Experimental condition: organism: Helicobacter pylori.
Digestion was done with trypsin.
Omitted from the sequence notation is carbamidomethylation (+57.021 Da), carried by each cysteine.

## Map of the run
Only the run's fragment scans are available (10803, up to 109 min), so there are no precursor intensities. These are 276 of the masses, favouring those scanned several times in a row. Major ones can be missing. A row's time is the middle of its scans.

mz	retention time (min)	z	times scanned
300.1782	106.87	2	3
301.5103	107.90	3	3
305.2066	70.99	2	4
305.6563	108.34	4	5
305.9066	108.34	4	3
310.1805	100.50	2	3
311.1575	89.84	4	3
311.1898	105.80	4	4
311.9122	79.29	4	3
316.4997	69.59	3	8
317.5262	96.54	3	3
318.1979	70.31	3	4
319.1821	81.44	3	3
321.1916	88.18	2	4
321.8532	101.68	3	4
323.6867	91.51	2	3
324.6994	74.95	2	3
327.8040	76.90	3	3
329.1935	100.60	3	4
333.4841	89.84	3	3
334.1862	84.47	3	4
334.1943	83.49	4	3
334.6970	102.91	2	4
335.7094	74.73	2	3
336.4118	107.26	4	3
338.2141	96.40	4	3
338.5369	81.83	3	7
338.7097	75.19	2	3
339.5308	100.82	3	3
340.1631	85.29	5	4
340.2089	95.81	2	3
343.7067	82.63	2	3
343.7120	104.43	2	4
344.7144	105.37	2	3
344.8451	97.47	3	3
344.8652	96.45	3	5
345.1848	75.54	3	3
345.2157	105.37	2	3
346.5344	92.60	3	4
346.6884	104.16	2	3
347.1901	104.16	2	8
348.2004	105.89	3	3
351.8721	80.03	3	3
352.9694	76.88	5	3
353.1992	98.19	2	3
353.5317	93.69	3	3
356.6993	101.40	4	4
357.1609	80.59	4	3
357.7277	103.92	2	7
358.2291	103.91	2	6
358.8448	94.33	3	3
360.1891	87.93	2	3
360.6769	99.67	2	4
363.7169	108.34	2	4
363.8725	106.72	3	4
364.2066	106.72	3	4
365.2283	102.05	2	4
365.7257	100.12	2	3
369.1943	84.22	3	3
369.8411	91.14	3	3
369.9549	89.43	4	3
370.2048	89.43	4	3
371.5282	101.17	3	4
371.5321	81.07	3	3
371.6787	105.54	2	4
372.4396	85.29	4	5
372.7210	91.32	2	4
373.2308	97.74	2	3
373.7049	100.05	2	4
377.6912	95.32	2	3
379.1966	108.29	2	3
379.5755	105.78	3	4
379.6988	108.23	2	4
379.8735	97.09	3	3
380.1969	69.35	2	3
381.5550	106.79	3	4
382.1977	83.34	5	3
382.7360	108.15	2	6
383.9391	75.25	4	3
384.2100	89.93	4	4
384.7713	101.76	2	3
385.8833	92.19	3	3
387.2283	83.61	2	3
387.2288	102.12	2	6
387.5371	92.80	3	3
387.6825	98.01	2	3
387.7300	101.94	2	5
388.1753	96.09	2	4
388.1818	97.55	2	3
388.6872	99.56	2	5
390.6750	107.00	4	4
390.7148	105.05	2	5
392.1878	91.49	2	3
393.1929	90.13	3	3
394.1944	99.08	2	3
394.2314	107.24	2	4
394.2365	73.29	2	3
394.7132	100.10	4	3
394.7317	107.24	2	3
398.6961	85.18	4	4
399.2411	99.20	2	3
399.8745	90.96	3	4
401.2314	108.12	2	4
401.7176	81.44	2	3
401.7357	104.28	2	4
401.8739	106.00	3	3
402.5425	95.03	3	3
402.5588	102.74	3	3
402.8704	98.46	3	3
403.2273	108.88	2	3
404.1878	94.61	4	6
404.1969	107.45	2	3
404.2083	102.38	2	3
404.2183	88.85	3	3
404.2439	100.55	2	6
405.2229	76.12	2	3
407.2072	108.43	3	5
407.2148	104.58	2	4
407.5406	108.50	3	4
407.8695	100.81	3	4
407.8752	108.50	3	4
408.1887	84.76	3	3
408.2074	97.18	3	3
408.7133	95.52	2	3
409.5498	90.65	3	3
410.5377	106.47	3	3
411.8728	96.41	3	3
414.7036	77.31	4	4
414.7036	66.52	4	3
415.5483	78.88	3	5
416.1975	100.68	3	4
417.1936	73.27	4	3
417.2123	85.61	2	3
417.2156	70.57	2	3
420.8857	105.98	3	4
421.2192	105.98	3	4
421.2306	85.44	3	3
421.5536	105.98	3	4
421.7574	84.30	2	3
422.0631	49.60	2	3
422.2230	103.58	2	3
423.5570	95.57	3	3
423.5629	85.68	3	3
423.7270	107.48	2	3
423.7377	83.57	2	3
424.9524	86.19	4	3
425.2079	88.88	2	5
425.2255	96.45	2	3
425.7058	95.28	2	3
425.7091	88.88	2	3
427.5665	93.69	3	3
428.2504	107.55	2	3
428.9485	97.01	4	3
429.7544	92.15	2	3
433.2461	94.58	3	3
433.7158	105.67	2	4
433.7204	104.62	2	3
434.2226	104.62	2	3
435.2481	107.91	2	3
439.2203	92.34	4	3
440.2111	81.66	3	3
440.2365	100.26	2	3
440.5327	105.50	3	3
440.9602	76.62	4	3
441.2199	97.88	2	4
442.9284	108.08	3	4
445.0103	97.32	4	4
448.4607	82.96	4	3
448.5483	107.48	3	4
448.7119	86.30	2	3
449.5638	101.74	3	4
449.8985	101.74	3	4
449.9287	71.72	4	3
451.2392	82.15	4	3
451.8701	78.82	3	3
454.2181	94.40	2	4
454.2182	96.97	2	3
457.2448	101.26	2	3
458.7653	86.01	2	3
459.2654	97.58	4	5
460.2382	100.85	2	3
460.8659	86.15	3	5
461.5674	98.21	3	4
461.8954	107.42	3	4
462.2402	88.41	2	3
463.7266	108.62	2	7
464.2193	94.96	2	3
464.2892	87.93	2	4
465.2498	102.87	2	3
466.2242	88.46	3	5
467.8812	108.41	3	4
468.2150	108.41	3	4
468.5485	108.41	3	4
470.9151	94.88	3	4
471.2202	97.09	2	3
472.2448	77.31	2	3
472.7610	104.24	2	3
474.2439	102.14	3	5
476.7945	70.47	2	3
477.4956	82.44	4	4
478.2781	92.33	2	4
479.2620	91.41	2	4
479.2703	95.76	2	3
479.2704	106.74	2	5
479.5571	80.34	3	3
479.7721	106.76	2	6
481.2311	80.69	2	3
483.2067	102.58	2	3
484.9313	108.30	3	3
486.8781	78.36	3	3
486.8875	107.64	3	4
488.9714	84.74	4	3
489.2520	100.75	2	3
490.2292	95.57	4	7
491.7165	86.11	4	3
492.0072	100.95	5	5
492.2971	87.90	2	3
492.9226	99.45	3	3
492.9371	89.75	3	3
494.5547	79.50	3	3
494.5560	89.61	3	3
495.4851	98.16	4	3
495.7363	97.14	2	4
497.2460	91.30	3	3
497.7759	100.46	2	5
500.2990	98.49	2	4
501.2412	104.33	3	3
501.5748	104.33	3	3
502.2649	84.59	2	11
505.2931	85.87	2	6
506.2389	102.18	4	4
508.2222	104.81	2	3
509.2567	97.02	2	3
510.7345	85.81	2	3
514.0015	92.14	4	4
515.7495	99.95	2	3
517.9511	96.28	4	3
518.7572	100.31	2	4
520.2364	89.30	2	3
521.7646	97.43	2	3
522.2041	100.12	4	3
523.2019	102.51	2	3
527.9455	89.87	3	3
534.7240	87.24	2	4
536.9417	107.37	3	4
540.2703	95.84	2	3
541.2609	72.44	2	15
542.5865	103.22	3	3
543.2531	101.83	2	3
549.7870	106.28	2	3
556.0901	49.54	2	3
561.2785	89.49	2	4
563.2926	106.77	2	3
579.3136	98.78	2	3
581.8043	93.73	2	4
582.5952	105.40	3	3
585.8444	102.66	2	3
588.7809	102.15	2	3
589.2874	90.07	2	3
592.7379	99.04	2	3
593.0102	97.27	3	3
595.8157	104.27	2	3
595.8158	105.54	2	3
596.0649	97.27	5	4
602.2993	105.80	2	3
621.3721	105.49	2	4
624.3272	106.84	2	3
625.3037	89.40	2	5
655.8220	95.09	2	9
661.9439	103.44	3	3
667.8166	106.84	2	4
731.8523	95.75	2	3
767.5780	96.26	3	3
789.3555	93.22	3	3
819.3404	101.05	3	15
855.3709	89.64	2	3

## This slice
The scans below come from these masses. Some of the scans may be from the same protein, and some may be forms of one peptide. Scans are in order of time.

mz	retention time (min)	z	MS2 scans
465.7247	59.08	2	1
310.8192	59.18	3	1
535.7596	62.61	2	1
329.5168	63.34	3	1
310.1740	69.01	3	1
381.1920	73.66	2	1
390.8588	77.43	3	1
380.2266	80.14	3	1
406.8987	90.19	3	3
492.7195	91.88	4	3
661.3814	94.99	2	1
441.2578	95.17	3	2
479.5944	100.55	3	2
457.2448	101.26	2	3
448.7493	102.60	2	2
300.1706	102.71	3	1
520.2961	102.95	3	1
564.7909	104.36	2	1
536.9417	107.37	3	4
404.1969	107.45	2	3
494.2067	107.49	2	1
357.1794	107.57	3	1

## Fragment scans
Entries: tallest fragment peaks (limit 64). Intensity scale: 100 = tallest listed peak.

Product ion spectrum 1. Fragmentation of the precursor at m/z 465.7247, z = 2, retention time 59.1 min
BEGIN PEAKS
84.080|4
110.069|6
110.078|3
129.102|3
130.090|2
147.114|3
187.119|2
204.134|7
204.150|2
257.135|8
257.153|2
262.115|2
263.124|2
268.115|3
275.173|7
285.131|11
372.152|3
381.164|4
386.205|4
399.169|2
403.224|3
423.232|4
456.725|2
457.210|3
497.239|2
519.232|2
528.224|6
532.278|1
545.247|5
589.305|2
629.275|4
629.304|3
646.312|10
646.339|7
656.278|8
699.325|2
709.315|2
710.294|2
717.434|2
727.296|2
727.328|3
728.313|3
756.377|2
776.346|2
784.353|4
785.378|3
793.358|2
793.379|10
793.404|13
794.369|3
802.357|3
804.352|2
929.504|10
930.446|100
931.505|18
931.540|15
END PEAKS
Matches: {"HFNEQAGK": 0.99}
Peak labels: y1 at 147.114, y2 at 204.134, y3 at 275.173, y4 at 403.224, y5 at 532.278, y6 at 646.312, y7 at 793.379, b2 at 285.131, b4 at 528.224, b5 at 656.278, b6 at 727.328, y1-H2O at 129.102, y4-NH3 at 386.205, y7-NH3 at 776.346, b3-H2O at 381.164, b6-H2O at 709.315, b6-NH3 at 710.294, a2 at 257.135, prec-H2O++ at 456.725, prec-NH3++ at 457.210, prec at 930.446, internal NEQ at 372.152, immonium K-NH3 at 84.080, immonium H at 110.069

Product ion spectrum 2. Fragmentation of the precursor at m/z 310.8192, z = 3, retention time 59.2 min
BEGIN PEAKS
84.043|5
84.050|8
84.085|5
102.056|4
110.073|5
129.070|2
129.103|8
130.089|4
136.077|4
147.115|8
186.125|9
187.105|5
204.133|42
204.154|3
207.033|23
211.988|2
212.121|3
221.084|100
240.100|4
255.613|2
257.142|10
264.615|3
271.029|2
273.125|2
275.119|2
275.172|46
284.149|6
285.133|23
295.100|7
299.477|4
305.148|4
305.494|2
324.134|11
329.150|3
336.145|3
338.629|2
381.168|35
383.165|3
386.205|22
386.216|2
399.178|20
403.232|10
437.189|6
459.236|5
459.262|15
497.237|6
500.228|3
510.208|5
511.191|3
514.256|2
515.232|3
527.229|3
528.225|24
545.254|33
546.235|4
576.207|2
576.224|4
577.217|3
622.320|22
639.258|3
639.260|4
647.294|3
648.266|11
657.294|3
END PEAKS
The same neutral mass as scan 1, in a different charge state and at about the same time. The peaks in common include scan 1's b2, b4, y1, y2, y3 and y4.
Matches: {"HFNEQAGK": 0.99}
Peak labels: y1 at 147.115, y2 at 204.133, y3 at 275.172, y4 at 403.232, b2 at 285.133, b3 at 399.178, b4 at 528.225, b4++ at 264.615, y1-H2O at 129.103, y2-H2O at 186.125, y2-NH3 at 187.105, y4-NH3 at 386.205, y5-H2O at 514.256, b3-H2O at 381.168, b4-H2O at 510.208, b4-NH3 at 511.191, b4-H2O++ at 255.613, b5-NH3 at 639.258, a2 at 257.142, a4 at 500.228, prec-NH3+++ at 305.148, immonium E at 102.056, immonium H at 110.073

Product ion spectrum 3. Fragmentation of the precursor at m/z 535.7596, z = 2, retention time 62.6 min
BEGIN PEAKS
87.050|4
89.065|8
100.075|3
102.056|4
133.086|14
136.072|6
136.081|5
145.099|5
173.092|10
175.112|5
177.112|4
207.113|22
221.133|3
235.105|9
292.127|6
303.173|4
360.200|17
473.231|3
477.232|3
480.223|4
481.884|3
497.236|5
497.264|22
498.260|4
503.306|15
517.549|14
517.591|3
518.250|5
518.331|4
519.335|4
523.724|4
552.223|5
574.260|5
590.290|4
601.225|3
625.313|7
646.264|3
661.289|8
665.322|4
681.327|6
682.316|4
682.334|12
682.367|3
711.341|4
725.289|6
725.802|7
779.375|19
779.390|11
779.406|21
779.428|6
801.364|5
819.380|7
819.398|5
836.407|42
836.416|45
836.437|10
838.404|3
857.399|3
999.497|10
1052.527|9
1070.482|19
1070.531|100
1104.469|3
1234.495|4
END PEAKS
Matches: {"AYGPGQHGQR": 0.99}
Peak labels: y2 at 303.173, y3 at 360.200, y4 at 497.264, y5 at 625.313, y6 at 682.334, y7 at 779.390, y8 at 836.416, b2 at 235.105, b3 at 292.127, b6 at 574.260, y4-NH3 at 480.223, y6-NH3 at 665.322, y8-NH3 at 819.380, a2 at 207.113

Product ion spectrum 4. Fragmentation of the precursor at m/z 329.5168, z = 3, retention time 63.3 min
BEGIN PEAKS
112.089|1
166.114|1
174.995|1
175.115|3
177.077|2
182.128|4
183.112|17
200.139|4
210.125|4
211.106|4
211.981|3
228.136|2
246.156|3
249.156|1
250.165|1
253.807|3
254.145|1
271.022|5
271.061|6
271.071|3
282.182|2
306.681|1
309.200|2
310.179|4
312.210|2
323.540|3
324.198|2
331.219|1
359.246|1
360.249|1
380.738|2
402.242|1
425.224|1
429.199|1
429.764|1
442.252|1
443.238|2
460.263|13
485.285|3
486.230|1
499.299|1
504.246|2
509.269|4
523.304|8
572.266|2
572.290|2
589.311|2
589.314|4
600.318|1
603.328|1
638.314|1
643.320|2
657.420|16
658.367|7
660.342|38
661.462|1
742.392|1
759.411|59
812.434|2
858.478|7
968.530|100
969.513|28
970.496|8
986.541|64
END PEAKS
Matches: {"QVVAEERR": 0.99}
Peak labels: y1 at 175.115, y2 at 331.219, y2++ at 166.114, y3 at 460.263, y4 at 589.311, y5 at 660.342, y6 at 759.411, y6+++ at 253.807, y7 at 858.478, b2 at 228.136, b7 at 812.434, y3-H2O at 442.252, y3-NH3 at 443.238, y4-NH3 at 572.290, y5-NH3 at 643.320, y6-NH3 at 742.392, b2-H2O at 210.125, b2-NH3 at 211.106, b3-NH3 at 310.179, b5-H2O at 509.269, b6-H2O at 638.314, a2 at 200.139, prec at 986.541, internal VAEE at 429.199, internal AEER at 486.230

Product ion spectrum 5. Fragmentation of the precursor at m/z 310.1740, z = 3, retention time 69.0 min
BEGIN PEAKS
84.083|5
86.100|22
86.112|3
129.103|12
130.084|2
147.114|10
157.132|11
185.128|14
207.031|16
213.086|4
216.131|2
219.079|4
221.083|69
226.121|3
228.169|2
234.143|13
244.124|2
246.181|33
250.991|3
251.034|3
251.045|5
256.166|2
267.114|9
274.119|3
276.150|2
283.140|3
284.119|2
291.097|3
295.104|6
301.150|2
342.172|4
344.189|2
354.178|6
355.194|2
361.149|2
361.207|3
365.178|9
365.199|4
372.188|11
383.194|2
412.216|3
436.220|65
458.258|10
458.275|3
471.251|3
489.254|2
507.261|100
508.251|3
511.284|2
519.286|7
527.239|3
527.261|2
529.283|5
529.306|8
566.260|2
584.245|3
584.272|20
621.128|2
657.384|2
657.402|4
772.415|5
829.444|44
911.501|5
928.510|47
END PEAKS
Matches: {"VGDKAPDVK": 0.99}
Peak labels: y1 at 147.114, y2 at 246.181, y3 at 361.207, y4 at 458.258, y5 at 529.306, y6 at 657.402, y7 at 772.415, y8 at 829.444, b5 at 471.251, b7++ at 342.172, y1-NH3 at 130.084, y2-H2O at 228.169, y5-H2O at 511.284, b4-NH3 at 383.194, b6-NH3++ at 276.150, a2 at 129.103, prec at 928.510, internal GDK at 301.150, internal GDKA at 372.188, internal DKAP at 412.216

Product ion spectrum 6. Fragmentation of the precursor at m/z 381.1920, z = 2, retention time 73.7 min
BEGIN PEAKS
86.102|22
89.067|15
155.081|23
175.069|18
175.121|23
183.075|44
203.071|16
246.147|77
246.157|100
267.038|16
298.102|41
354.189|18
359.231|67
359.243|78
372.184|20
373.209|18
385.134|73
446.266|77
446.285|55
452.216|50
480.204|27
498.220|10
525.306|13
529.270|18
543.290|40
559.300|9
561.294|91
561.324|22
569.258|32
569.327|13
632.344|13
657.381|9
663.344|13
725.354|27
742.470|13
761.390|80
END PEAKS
Matches: {"EADSLAR": 0.99}
Peak labels: y1 at 175.121, y2 at 246.157, y3 at 359.243, y4 at 446.266, y5 at 561.294, y6 at 632.344, y5-H2O at 543.290, b2-H2O at 183.075, b3-H2O at 298.102, b4-H2O at 385.134, b5-H2O at 498.220, b6-H2O at 569.258, prec-H2O++ at 372.184

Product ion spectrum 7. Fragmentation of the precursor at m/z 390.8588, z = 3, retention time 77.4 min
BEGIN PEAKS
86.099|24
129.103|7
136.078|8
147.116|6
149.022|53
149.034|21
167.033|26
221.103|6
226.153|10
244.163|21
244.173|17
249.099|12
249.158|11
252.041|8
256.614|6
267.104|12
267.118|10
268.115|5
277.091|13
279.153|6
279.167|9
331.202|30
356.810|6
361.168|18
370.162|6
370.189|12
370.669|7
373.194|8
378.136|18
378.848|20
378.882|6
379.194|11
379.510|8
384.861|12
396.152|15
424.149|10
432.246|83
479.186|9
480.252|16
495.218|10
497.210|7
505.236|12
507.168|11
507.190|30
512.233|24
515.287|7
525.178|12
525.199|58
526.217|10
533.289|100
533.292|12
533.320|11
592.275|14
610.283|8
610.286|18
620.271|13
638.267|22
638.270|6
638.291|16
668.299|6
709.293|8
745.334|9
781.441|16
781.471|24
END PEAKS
Matches: {"EHEEITTSPK": 0.99}
Peak labels: y2 at 244.163, y3 at 331.202, y4 at 432.246, y5 at 533.292, b2 at 267.104, b3 at 396.152, b4 at 525.199, b5 at 638.270, b6++ at 370.162, y1-H2O at 129.103, y2-H2O at 226.153, y5-H2O at 515.287, b2-H2O at 249.099, b3-H2O at 378.136, b4-H2O at 507.190, b5-H2O at 620.271, b6-H2O++ at 361.168, a5 at 610.283, prec-H2O+++ at 384.861, immonium L/I at 86.099

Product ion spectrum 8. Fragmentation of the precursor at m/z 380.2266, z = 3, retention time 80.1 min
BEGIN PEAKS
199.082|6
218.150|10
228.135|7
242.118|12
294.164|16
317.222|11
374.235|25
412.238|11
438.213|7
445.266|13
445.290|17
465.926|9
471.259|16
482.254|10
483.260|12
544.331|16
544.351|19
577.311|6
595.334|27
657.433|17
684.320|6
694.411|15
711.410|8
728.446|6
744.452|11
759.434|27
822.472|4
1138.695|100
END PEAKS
Matches: {"RHTSLVQVAK": 0.99}
Peak labels: y2 at 218.150, y3 at 317.222, y5 at 544.351, y6 at 657.433, y7 at 744.452, b2 at 294.164, b4 at 482.254, b5 at 595.334, b6 at 694.411, b7 at 822.472, b5-H2O at 577.311, prec-H2O+++ at 374.235

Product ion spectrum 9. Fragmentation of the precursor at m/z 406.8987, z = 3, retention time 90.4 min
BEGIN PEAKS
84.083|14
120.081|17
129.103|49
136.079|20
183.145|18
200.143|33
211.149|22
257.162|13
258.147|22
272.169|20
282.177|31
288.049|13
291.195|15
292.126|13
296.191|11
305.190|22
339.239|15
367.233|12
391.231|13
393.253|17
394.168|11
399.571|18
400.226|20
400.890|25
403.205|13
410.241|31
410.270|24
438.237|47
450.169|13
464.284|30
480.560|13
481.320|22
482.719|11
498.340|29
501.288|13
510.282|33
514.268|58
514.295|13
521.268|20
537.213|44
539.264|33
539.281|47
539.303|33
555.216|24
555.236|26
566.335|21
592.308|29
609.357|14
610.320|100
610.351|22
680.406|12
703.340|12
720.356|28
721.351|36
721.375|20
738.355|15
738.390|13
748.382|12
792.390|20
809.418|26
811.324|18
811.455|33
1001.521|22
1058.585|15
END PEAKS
Matches: {"AKPLAQATYQK": 0.99}
Peak labels: y3 at 438.237, y4 at 539.281, y5 at 610.320, y6 at 738.390, y7 at 809.418, y9++ at 510.282, b2 at 200.143, b4 at 410.270, b5 at 481.320, b6++ at 305.190, b7 at 680.406, b8++ at 391.231, y1-H2O at 129.103, y2-H2O at 257.162, y2-NH3 at 258.147, y4-H2O at 521.268, y5-H2O at 592.308, y6-H2O at 720.356, y6-NH3 at 721.351, y7-NH3 at 792.390, b4-NH3 at 393.253, b5-NH3 at 464.284, prec-H2O+++ at 400.890, internal KPL at 339.239, internal PLAQ at 410.241

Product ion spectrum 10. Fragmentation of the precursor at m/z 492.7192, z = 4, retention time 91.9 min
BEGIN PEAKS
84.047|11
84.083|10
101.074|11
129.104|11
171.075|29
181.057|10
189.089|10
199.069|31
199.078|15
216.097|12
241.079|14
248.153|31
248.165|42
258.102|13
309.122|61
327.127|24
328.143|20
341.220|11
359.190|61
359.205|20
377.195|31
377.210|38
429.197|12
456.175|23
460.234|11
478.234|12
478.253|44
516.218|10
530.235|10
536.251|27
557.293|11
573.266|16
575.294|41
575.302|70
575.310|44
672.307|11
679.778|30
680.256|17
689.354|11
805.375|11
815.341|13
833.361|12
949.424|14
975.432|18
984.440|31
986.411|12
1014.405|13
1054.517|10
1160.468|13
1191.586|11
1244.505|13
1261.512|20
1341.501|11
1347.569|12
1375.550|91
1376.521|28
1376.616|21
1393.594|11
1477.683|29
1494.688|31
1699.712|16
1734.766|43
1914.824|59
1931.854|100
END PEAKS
Matches: {"ESQESSEHHLDNPTETK": 0.99}
Peak labels: y2 at 248.165, y3 at 377.210, y4 at 478.253, y5 at 575.302, y6 at 689.354, y9 at 1054.517, y10 at 1191.586, y13 at 1494.688, b12 at 1393.594, y1-H2O at 129.104, y3-H2O at 359.190, y4-H2O at 460.234, y5-H2O at 557.293, y6-NH3 at 672.307, y13-NH3 at 1477.683, y15-NH3 at 1734.766, b2-H2O at 199.069, b3-H2O at 327.127, b4-H2O at 456.175, b11-H2O at 1261.512, b12-H2O at 1375.550, b12-NH3 at 1376.521, a2 at 189.089, prec++ at 984.440, internal SQ at 216.097

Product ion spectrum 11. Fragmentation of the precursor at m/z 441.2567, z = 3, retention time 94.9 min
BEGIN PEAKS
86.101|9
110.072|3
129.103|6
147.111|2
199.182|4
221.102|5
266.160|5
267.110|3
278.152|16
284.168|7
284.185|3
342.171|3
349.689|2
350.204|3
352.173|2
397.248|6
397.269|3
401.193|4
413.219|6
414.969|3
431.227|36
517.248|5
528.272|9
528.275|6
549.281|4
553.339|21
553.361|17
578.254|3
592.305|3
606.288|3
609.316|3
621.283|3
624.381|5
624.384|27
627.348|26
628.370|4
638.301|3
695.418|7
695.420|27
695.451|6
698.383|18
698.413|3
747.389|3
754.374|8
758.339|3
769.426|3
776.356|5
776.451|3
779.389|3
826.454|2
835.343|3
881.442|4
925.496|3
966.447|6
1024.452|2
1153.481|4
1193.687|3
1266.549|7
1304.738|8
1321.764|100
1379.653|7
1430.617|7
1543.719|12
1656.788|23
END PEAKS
Matches: {"KGSSAPVAAGVIHK": 0.99}
Peak labels: y1 at 147.111, y2 at 284.168, y3 at 397.248, y5 at 553.339, y6 at 624.384, y7 at 695.420, y13 at 1193.687, b5 at 431.227, b6 at 528.275, b7 at 627.348, b8 at 698.383, b8++ at 349.689, b9 at 769.426, b10 at 826.454, b11 at 925.496, y1-H2O at 129.103, y2-H2O at 266.160, b4-H2O at 342.171, b5-H2O at 413.219, prec at 1321.764, immonium H at 110.072

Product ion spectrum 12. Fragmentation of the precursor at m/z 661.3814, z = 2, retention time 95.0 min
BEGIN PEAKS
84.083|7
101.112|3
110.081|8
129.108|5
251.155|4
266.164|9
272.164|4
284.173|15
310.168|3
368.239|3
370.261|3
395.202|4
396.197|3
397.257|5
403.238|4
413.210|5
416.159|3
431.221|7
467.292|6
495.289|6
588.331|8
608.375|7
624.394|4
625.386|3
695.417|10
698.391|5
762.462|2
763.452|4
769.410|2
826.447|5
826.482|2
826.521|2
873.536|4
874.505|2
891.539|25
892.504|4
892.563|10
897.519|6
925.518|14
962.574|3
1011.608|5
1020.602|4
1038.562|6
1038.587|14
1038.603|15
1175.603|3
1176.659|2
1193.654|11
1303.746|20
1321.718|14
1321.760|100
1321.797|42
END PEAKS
The same neutral mass as scan 11, at another charge and at about the same time. The peaks in common include scan 11's b5, b8, b9, b10, y2, y3, y6 and y7.
Matches: {"KGSSAPVAAGVIHK": 0.99}
Peak labels: y2 at 284.173, y3 at 397.257, y6 at 624.394, y7 at 695.417, y9 at 891.539, y10 at 962.574, y13 at 1193.654, b5 at 431.221, b8 at 698.391, b9 at 769.410, b10 at 826.447, b11 at 925.518, b12 at 1038.587, b13++ at 588.331, y9-NH3 at 874.505, y13-NH3 at 1176.659, b5-H2O at 413.210, b12-H2O at 1020.602, a11 at 897.519, prec at 1321.760, internal PVAAGV at 495.289

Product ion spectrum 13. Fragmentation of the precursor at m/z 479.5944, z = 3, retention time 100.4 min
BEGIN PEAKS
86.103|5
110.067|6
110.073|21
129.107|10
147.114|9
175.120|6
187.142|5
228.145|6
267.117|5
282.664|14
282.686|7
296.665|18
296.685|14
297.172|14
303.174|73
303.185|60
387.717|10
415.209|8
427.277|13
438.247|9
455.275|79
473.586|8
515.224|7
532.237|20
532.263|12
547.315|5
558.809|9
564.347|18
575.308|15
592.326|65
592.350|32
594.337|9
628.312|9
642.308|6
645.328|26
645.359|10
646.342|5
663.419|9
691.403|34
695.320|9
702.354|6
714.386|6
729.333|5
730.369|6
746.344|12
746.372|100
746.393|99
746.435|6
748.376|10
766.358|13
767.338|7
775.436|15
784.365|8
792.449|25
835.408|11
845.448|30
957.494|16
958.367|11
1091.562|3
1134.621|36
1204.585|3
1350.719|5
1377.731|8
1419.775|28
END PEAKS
Matches: {"RALNHVTINDQR": 0.99}
Peak labels: y1 at 175.120, y2 at 303.174, y4 at 532.237, y5 at 645.328, y6 at 746.372, y7 at 845.448, b2 at 228.145, b4 at 455.275, b5 at 592.326, b5++ at 296.665, b6 at 691.403, b7 at 792.449, b10 at 1134.621, y4-NH3 at 515.224, y5-NH3 at 628.312, b4-NH3 at 438.247, b5-NH3 at 575.308, b7-NH3 at 775.436, b7-H2O++ at 387.717, b10-H2O++ at 558.809, a4 at 427.277, prec-H2O+++ at 473.586, immonium H at 110.073

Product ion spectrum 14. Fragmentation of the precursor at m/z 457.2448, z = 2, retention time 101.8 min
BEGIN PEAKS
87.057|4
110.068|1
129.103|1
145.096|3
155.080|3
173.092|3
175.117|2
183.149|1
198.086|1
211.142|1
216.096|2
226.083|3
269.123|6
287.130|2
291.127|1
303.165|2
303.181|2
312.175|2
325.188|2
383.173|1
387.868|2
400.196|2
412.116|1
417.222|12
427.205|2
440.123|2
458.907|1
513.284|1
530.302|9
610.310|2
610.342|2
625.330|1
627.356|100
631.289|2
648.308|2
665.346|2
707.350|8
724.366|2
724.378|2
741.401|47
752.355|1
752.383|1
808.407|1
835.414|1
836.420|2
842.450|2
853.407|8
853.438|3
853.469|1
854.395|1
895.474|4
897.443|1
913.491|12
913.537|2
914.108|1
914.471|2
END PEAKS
Matches: {"ATNPLNQR": 0.99}
Peak labels: y1 at 175.117, y2 at 303.181, y3 at 417.222, y4 at 530.302, y5 at 627.356, y6 at 741.401, y7 at 842.450, b2 at 173.092, b3 at 287.130, y3-NH3 at 400.196, y4-NH3 at 513.284, y5-NH3 at 610.342, y6-NH3 at 724.378, b2-H2O at 155.080, b3-H2O at 269.123, a2 at 145.096, internal PL-CO at 183.149, internal TN-H2O at 198.086, internal PL at 211.142, internal TN at 216.096, internal NPL at 325.188

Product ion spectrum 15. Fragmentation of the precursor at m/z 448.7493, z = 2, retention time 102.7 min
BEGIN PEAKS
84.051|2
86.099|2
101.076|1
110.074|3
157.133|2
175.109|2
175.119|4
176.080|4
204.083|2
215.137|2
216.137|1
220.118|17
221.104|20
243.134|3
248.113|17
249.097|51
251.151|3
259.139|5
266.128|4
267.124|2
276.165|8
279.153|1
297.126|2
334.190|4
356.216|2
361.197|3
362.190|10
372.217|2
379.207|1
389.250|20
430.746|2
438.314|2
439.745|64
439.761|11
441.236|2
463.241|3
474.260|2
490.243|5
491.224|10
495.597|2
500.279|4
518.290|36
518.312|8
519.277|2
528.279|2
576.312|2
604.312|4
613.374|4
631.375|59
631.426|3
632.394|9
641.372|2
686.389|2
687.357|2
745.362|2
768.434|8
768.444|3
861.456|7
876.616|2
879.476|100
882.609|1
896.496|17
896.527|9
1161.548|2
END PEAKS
Matches: {"QHLELTR": 0.99}
Peak labels: y1 at 175.119, y2 at 276.165, y3 at 389.250, y4 at 518.290, y5 at 631.375, y6 at 768.434, b2 at 266.128, b3 at 379.207, y2-NH3 at 259.139, y4-H2O at 500.279, b2-H2O at 248.113, b2-NH3 at 249.097, b3-H2O at 361.197, b4-H2O at 490.243, b4-NH3 at 491.224, b5-NH3 at 604.312, prec-H2O++ at 439.745, prec at 896.496, internal LT at 215.137, internal LE at 243.134, internal HL at 251.151, internal LEL at 356.216

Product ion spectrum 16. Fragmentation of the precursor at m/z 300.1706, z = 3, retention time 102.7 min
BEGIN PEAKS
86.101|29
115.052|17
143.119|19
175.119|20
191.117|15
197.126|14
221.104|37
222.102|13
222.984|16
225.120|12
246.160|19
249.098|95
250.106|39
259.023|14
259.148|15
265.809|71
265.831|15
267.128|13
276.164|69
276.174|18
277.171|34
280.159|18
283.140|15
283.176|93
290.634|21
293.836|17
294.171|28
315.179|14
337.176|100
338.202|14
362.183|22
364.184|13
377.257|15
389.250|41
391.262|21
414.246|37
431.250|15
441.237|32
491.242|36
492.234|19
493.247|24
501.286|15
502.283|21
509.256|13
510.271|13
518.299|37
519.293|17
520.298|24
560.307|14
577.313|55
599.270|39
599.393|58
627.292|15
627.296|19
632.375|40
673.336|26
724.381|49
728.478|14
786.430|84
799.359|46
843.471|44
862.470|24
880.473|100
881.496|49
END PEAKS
Matches: {"QHLELTR as its M+2 isotope": 0.65}
Peak labels: y1 at 175.119, y2 at 276.164, y3 at 389.250, y4 at 518.299, b2-NH3 at 249.098, b3-NH3 at 362.183

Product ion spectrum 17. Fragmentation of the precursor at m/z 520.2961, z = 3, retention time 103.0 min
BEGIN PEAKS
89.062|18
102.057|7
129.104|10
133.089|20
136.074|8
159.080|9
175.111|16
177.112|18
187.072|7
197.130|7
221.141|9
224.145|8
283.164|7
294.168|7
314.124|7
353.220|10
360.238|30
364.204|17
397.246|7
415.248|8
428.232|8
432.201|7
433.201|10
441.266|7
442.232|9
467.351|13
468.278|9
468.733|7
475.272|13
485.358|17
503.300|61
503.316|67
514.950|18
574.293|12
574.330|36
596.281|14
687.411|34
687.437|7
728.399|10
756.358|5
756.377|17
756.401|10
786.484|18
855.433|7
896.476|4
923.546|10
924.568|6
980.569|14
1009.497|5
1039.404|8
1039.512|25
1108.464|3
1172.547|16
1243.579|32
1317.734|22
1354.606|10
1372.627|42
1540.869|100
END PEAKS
Matches: {"QLVTHGHVLVDGKR": 0.99}
Peak labels: y3 at 360.238, y4 at 475.272, y5 at 574.330, y6 at 687.411, y7 at 786.484, y8 at 923.546, y9 at 980.569, y12 at 1317.734, b7-NH3 at 756.377, b8-NH3 at 855.433, b8-NH3++ at 428.232

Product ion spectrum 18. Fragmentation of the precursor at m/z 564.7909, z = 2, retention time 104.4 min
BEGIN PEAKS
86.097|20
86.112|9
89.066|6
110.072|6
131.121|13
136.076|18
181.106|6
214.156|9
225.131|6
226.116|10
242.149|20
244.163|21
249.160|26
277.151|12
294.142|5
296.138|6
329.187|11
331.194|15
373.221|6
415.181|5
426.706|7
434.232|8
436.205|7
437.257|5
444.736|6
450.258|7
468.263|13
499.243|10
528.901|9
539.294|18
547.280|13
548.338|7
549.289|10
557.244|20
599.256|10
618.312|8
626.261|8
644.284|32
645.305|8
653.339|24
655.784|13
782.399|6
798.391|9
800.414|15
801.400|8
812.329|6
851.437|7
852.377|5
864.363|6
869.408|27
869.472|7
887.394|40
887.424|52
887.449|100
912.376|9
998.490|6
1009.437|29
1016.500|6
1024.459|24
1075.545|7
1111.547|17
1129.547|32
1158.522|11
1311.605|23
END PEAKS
Matches: {"LQSFNAHSPK": 0.99}
Peak labels: y2 at 244.163, y3 at 331.194, y4 at 468.263, y5 at 539.294, y6 at 653.339, y7 at 800.414, y8 at 887.449, b2 at 242.149, b3 at 329.187, b7 at 798.391, y7-H2O at 782.399, y9-H2O++ at 499.243, a2 at 214.156, internal AHS at 296.138, immonium L/I at 86.097, immonium H at 110.072

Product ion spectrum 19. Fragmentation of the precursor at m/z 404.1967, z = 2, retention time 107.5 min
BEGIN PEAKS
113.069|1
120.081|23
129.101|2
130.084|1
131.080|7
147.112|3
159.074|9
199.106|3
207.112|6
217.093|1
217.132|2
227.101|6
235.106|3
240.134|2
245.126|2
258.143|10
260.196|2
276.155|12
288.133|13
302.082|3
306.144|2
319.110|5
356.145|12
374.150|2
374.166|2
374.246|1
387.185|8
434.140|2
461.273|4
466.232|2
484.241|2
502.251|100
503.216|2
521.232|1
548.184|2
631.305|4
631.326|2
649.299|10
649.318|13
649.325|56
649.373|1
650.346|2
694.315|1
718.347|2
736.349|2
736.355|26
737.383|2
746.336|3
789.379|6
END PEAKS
Matches: {"ASFPEEK": 0.99}
Peak labels: y1 at 147.112, y2 at 276.155, y4 at 502.251, y5 at 649.318, y6 at 736.349, b2 at 159.074, b3 at 306.144, y1-H2O at 129.101, y1-NH3 at 130.084, y2-H2O at 258.143, y3-H2O at 387.185, y4-H2O at 484.241, y5-H2O at 631.305, b3-H2O at 288.133, a2 at 131.080, internal PE-CO at 199.106, internal SF-CO at 207.112, internal FP-CO at 217.132, internal PE at 227.101, internal SF at 235.106, internal FP at 245.126, internal PEE at 356.145, internal FPEE at 503.216, immonium F at 120.081

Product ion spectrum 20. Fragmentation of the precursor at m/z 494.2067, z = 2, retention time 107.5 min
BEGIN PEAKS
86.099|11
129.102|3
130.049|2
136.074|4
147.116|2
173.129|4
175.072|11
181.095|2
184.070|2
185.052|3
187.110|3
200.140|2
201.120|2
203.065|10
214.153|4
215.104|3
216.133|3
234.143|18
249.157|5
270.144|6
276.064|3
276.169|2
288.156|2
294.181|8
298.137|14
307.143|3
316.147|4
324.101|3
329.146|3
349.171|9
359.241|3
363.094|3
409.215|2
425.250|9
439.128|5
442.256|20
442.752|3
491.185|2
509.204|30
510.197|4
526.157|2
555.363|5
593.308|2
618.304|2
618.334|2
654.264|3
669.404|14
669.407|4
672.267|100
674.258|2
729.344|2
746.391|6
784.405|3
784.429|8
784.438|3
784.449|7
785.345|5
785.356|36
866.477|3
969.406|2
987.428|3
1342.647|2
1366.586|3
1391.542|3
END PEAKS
Matches: {"DSLYCDSK": 0.99}
Peak labels: y2 at 234.143, y3 at 349.171, y4 at 509.204, y5 at 672.267, y6 at 785.345, b2 at 203.065, b3 at 316.147, y1-H2O at 129.102, y2-H2O at 216.133, y4-H2O at 491.185, y5-H2O at 654.264, b2-H2O at 185.052, b3-H2O at 298.137, a2 at 175.072, a3 at 288.156, internal SL-CO at 173.129, internal SL at 201.120, internal CD at 276.064, internal YC at 324.101, internal CDS at 363.094, internal YCD at 439.128, internal YCDS at 526.157, immonium L/I at 86.099, immonium Y at 136.074

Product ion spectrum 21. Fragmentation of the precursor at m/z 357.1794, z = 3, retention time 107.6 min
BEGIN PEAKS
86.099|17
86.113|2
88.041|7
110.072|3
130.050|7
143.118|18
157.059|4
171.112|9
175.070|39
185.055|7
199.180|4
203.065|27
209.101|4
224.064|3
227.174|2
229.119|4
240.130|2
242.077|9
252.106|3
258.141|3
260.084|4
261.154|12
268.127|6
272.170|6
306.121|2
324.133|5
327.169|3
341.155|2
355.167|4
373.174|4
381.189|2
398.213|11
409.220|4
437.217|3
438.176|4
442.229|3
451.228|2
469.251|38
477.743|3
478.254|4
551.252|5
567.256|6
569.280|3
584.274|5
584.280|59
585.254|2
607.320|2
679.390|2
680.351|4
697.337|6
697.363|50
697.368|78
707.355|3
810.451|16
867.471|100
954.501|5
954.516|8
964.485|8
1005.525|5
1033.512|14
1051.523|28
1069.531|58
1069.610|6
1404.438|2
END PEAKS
Matches: {"DSGILDAHNK": 0.99}
Peak labels: y2 at 261.154, y3 at 398.213, y4 at 469.251, y5 at 584.280, y6 at 697.363, y7 at 810.451, y8 at 867.471, y9 at 954.501, b2 at 203.065, b3 at 260.084, b4 at 373.174, y3-NH3 at 381.189, y5-NH3 at 567.256, b2-H2O at 185.055, b3-H2O at 242.077, b4-H2O at 355.167, a1 at 88.041, a2 at 175.070, prec at 1069.531, internal GI-CO at 143.118, internal GI at 171.112, internal IL-CO at 199.180, internal AH at 209.101, internal IL at 227.174, internal LD at 229.119, internal DAH at 324.133, internal LDAH at 437.217, internal DAHN at 438.176, immonium L/I at 86.099, immonium H at 110.072

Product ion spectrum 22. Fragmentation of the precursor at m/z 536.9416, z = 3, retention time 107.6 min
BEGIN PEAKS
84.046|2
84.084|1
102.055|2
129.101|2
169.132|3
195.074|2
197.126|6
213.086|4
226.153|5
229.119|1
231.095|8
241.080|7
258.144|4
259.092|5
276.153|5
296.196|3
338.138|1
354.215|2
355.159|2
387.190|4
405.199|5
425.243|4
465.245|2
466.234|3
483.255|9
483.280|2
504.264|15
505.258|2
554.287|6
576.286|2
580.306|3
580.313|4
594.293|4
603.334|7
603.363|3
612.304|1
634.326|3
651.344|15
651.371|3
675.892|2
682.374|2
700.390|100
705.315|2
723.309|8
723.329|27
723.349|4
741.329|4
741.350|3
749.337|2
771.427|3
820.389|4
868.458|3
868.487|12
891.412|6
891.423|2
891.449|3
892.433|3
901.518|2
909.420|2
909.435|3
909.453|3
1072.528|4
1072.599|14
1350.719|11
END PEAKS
Matches: {"EEPKQEPAPVVEEK": 0.99}
Peak labels: y2 at 276.153, y3 at 405.199, y4 at 504.264, y5 at 603.334, y6 at 700.390, y7 at 771.427, y8 at 868.487, y12 at 1350.719, b2 at 259.092, b5 at 612.304, b6 at 741.350, b8 at 909.435, y1-H2O at 129.101, y2-H2O at 258.144, y3-H2O at 387.190, y6-H2O at 682.374, y10-H2O++ at 554.287, b2-H2O at 241.080, b3-H2O at 338.138, b4-H2O at 466.234, b5-H2O at 594.293, b6-H2O at 723.329, b7-H2O at 820.389, b8-H2O at 891.423, b13-NH3++ at 723.349, a1 at 102.055, a2 at 231.095, internal VE at 229.119, internal PVV at 296.196, internal PKQ at 354.215, internal PVVE at 425.243, internal EPKQ at 483.255, internal PKQEP at 580.313, internal PKQEPA at 651.344, immonium E-H2O at 84.046

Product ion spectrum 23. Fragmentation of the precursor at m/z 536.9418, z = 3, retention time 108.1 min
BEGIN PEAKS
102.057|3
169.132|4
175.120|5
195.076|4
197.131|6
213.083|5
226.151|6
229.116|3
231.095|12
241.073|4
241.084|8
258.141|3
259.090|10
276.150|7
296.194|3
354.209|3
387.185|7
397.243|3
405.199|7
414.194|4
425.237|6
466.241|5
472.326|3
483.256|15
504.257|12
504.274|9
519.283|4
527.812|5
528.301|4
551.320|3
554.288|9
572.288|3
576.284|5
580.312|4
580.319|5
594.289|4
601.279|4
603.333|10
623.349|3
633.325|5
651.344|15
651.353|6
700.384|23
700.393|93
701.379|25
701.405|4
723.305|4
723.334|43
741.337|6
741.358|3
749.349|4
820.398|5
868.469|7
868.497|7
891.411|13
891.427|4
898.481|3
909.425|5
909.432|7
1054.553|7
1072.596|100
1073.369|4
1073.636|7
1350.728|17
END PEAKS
Same precursor as scan 22. Recurring here: scan 22's b8, y2, y3, y4, y5, y6, y8 and y12.
Matches: {"EEPKQEPAPVVEEK": 0.99}
Peak labels: y2 at 276.150, y3 at 405.199, y4 at 504.274, y5 at 603.333, y6 at 700.384, y8 at 868.469, y12 at 1350.728, b2 at 259.090, b6 at 741.337, b8 at 909.432, y2-H2O at 258.141, y3-H2O at 387.185, y10-H2O++ at 554.288, b2-H2O at 241.084, b5-H2O at 594.289, b6-H2O at 723.334, b7-H2O at 820.398, b8-H2O at 891.427, a1 at 102.057, a2 at 231.095, internal PVV at 296.194, internal PKQ at 354.209, internal PVVE at 425.237, internal EPKQ at 483.256, internal PKQEPA at 651.344

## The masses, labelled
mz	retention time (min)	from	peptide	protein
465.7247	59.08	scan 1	HFNEQAGK	tpx
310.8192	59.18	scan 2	HFNEQAGK	tpx
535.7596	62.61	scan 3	AYGPGQHGQR	rpsD
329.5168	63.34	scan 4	QVVAEERR	pqqE
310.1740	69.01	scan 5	VGDKAPDVK	tpx
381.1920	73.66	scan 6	EADSLAR	Aminopeptidase P family protein (A0AAE7P767)
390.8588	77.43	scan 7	EHEEITTSPK	Cag pathogenicity island protein (Q75XH1)
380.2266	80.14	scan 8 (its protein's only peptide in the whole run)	RHTSLVQVAK	Transglycosylase SLT domain-containing protein (A0A7K1NZU6) (rests on one peptide)
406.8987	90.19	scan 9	AKPLAQATYQK	trpS
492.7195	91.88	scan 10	ESQESSEHHLDNPTETK	Cag pathogenicity island protein (Q75XH1)
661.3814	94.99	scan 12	KGSSAPVAAGVIHK	ychF
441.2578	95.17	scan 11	KGSSAPVAAGVIHK	ychF
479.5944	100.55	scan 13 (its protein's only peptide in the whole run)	RALNHVTINDQR	lpxE (rests on one peptide)
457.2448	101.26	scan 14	ATNPLNQR	ileS
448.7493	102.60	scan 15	QHLELTR	trpS
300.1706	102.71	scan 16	QHLELTR as its M+2 isotope (uncertain)	trpS, if the peptide is right
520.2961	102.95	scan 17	QLVTHGHVLVDGKR	rpsD
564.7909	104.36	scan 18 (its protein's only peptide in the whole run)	LQSFNAHSPK	Pyridoxal phosphate-dependent aminotransferase family protein (A0ABD7CBT9) (rests on one peptide)
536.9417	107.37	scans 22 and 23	EEPKQEPAPVVEEK	Outer membrane protein Omp18 (A0A2T6R3Y4)
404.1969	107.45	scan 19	ASFPEEK	rplA
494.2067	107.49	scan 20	DSLYCDSK	ileS
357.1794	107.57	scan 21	DSGILDAHNK	3-oxoacyl-[acyl-carrier-protein] synthase 2 (A0AB37UZL3)

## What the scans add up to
- Scans 1, 2 and 5: 2 peptides of Thiol peroxidase (tpx, A0A1A9H929). These scans cover residues 20-28 and 66-73 of its 166 residues.
- Scans 3 and 17: 2 peptides of Small ribosomal subunit protein uS4 (rpsD, Q9ZJT4). These scans cover residues 37-46 and 118-131 of its 208 residues.
- Scans 7 and 10: 2 peptides of Cag pathogenicity island protein (HP0527, Q75XH1). These scans cover residues 168-184 and 1990-1999 of its 2002 residues.
- Scans 9 and 15: 2 peptides of Tryptophan--tRNA ligase (trpS, A0A7K1NZZ0). These scans cover residues 152-158 and 308-318 of its 326 residues. Scan 16 may belong here too.
- Scans 14 and 20: 2 peptides of Isoleucine--tRNA ligase (ileS, P56456). These scans cover residues 297-304 and 740-747 of its 920 residues.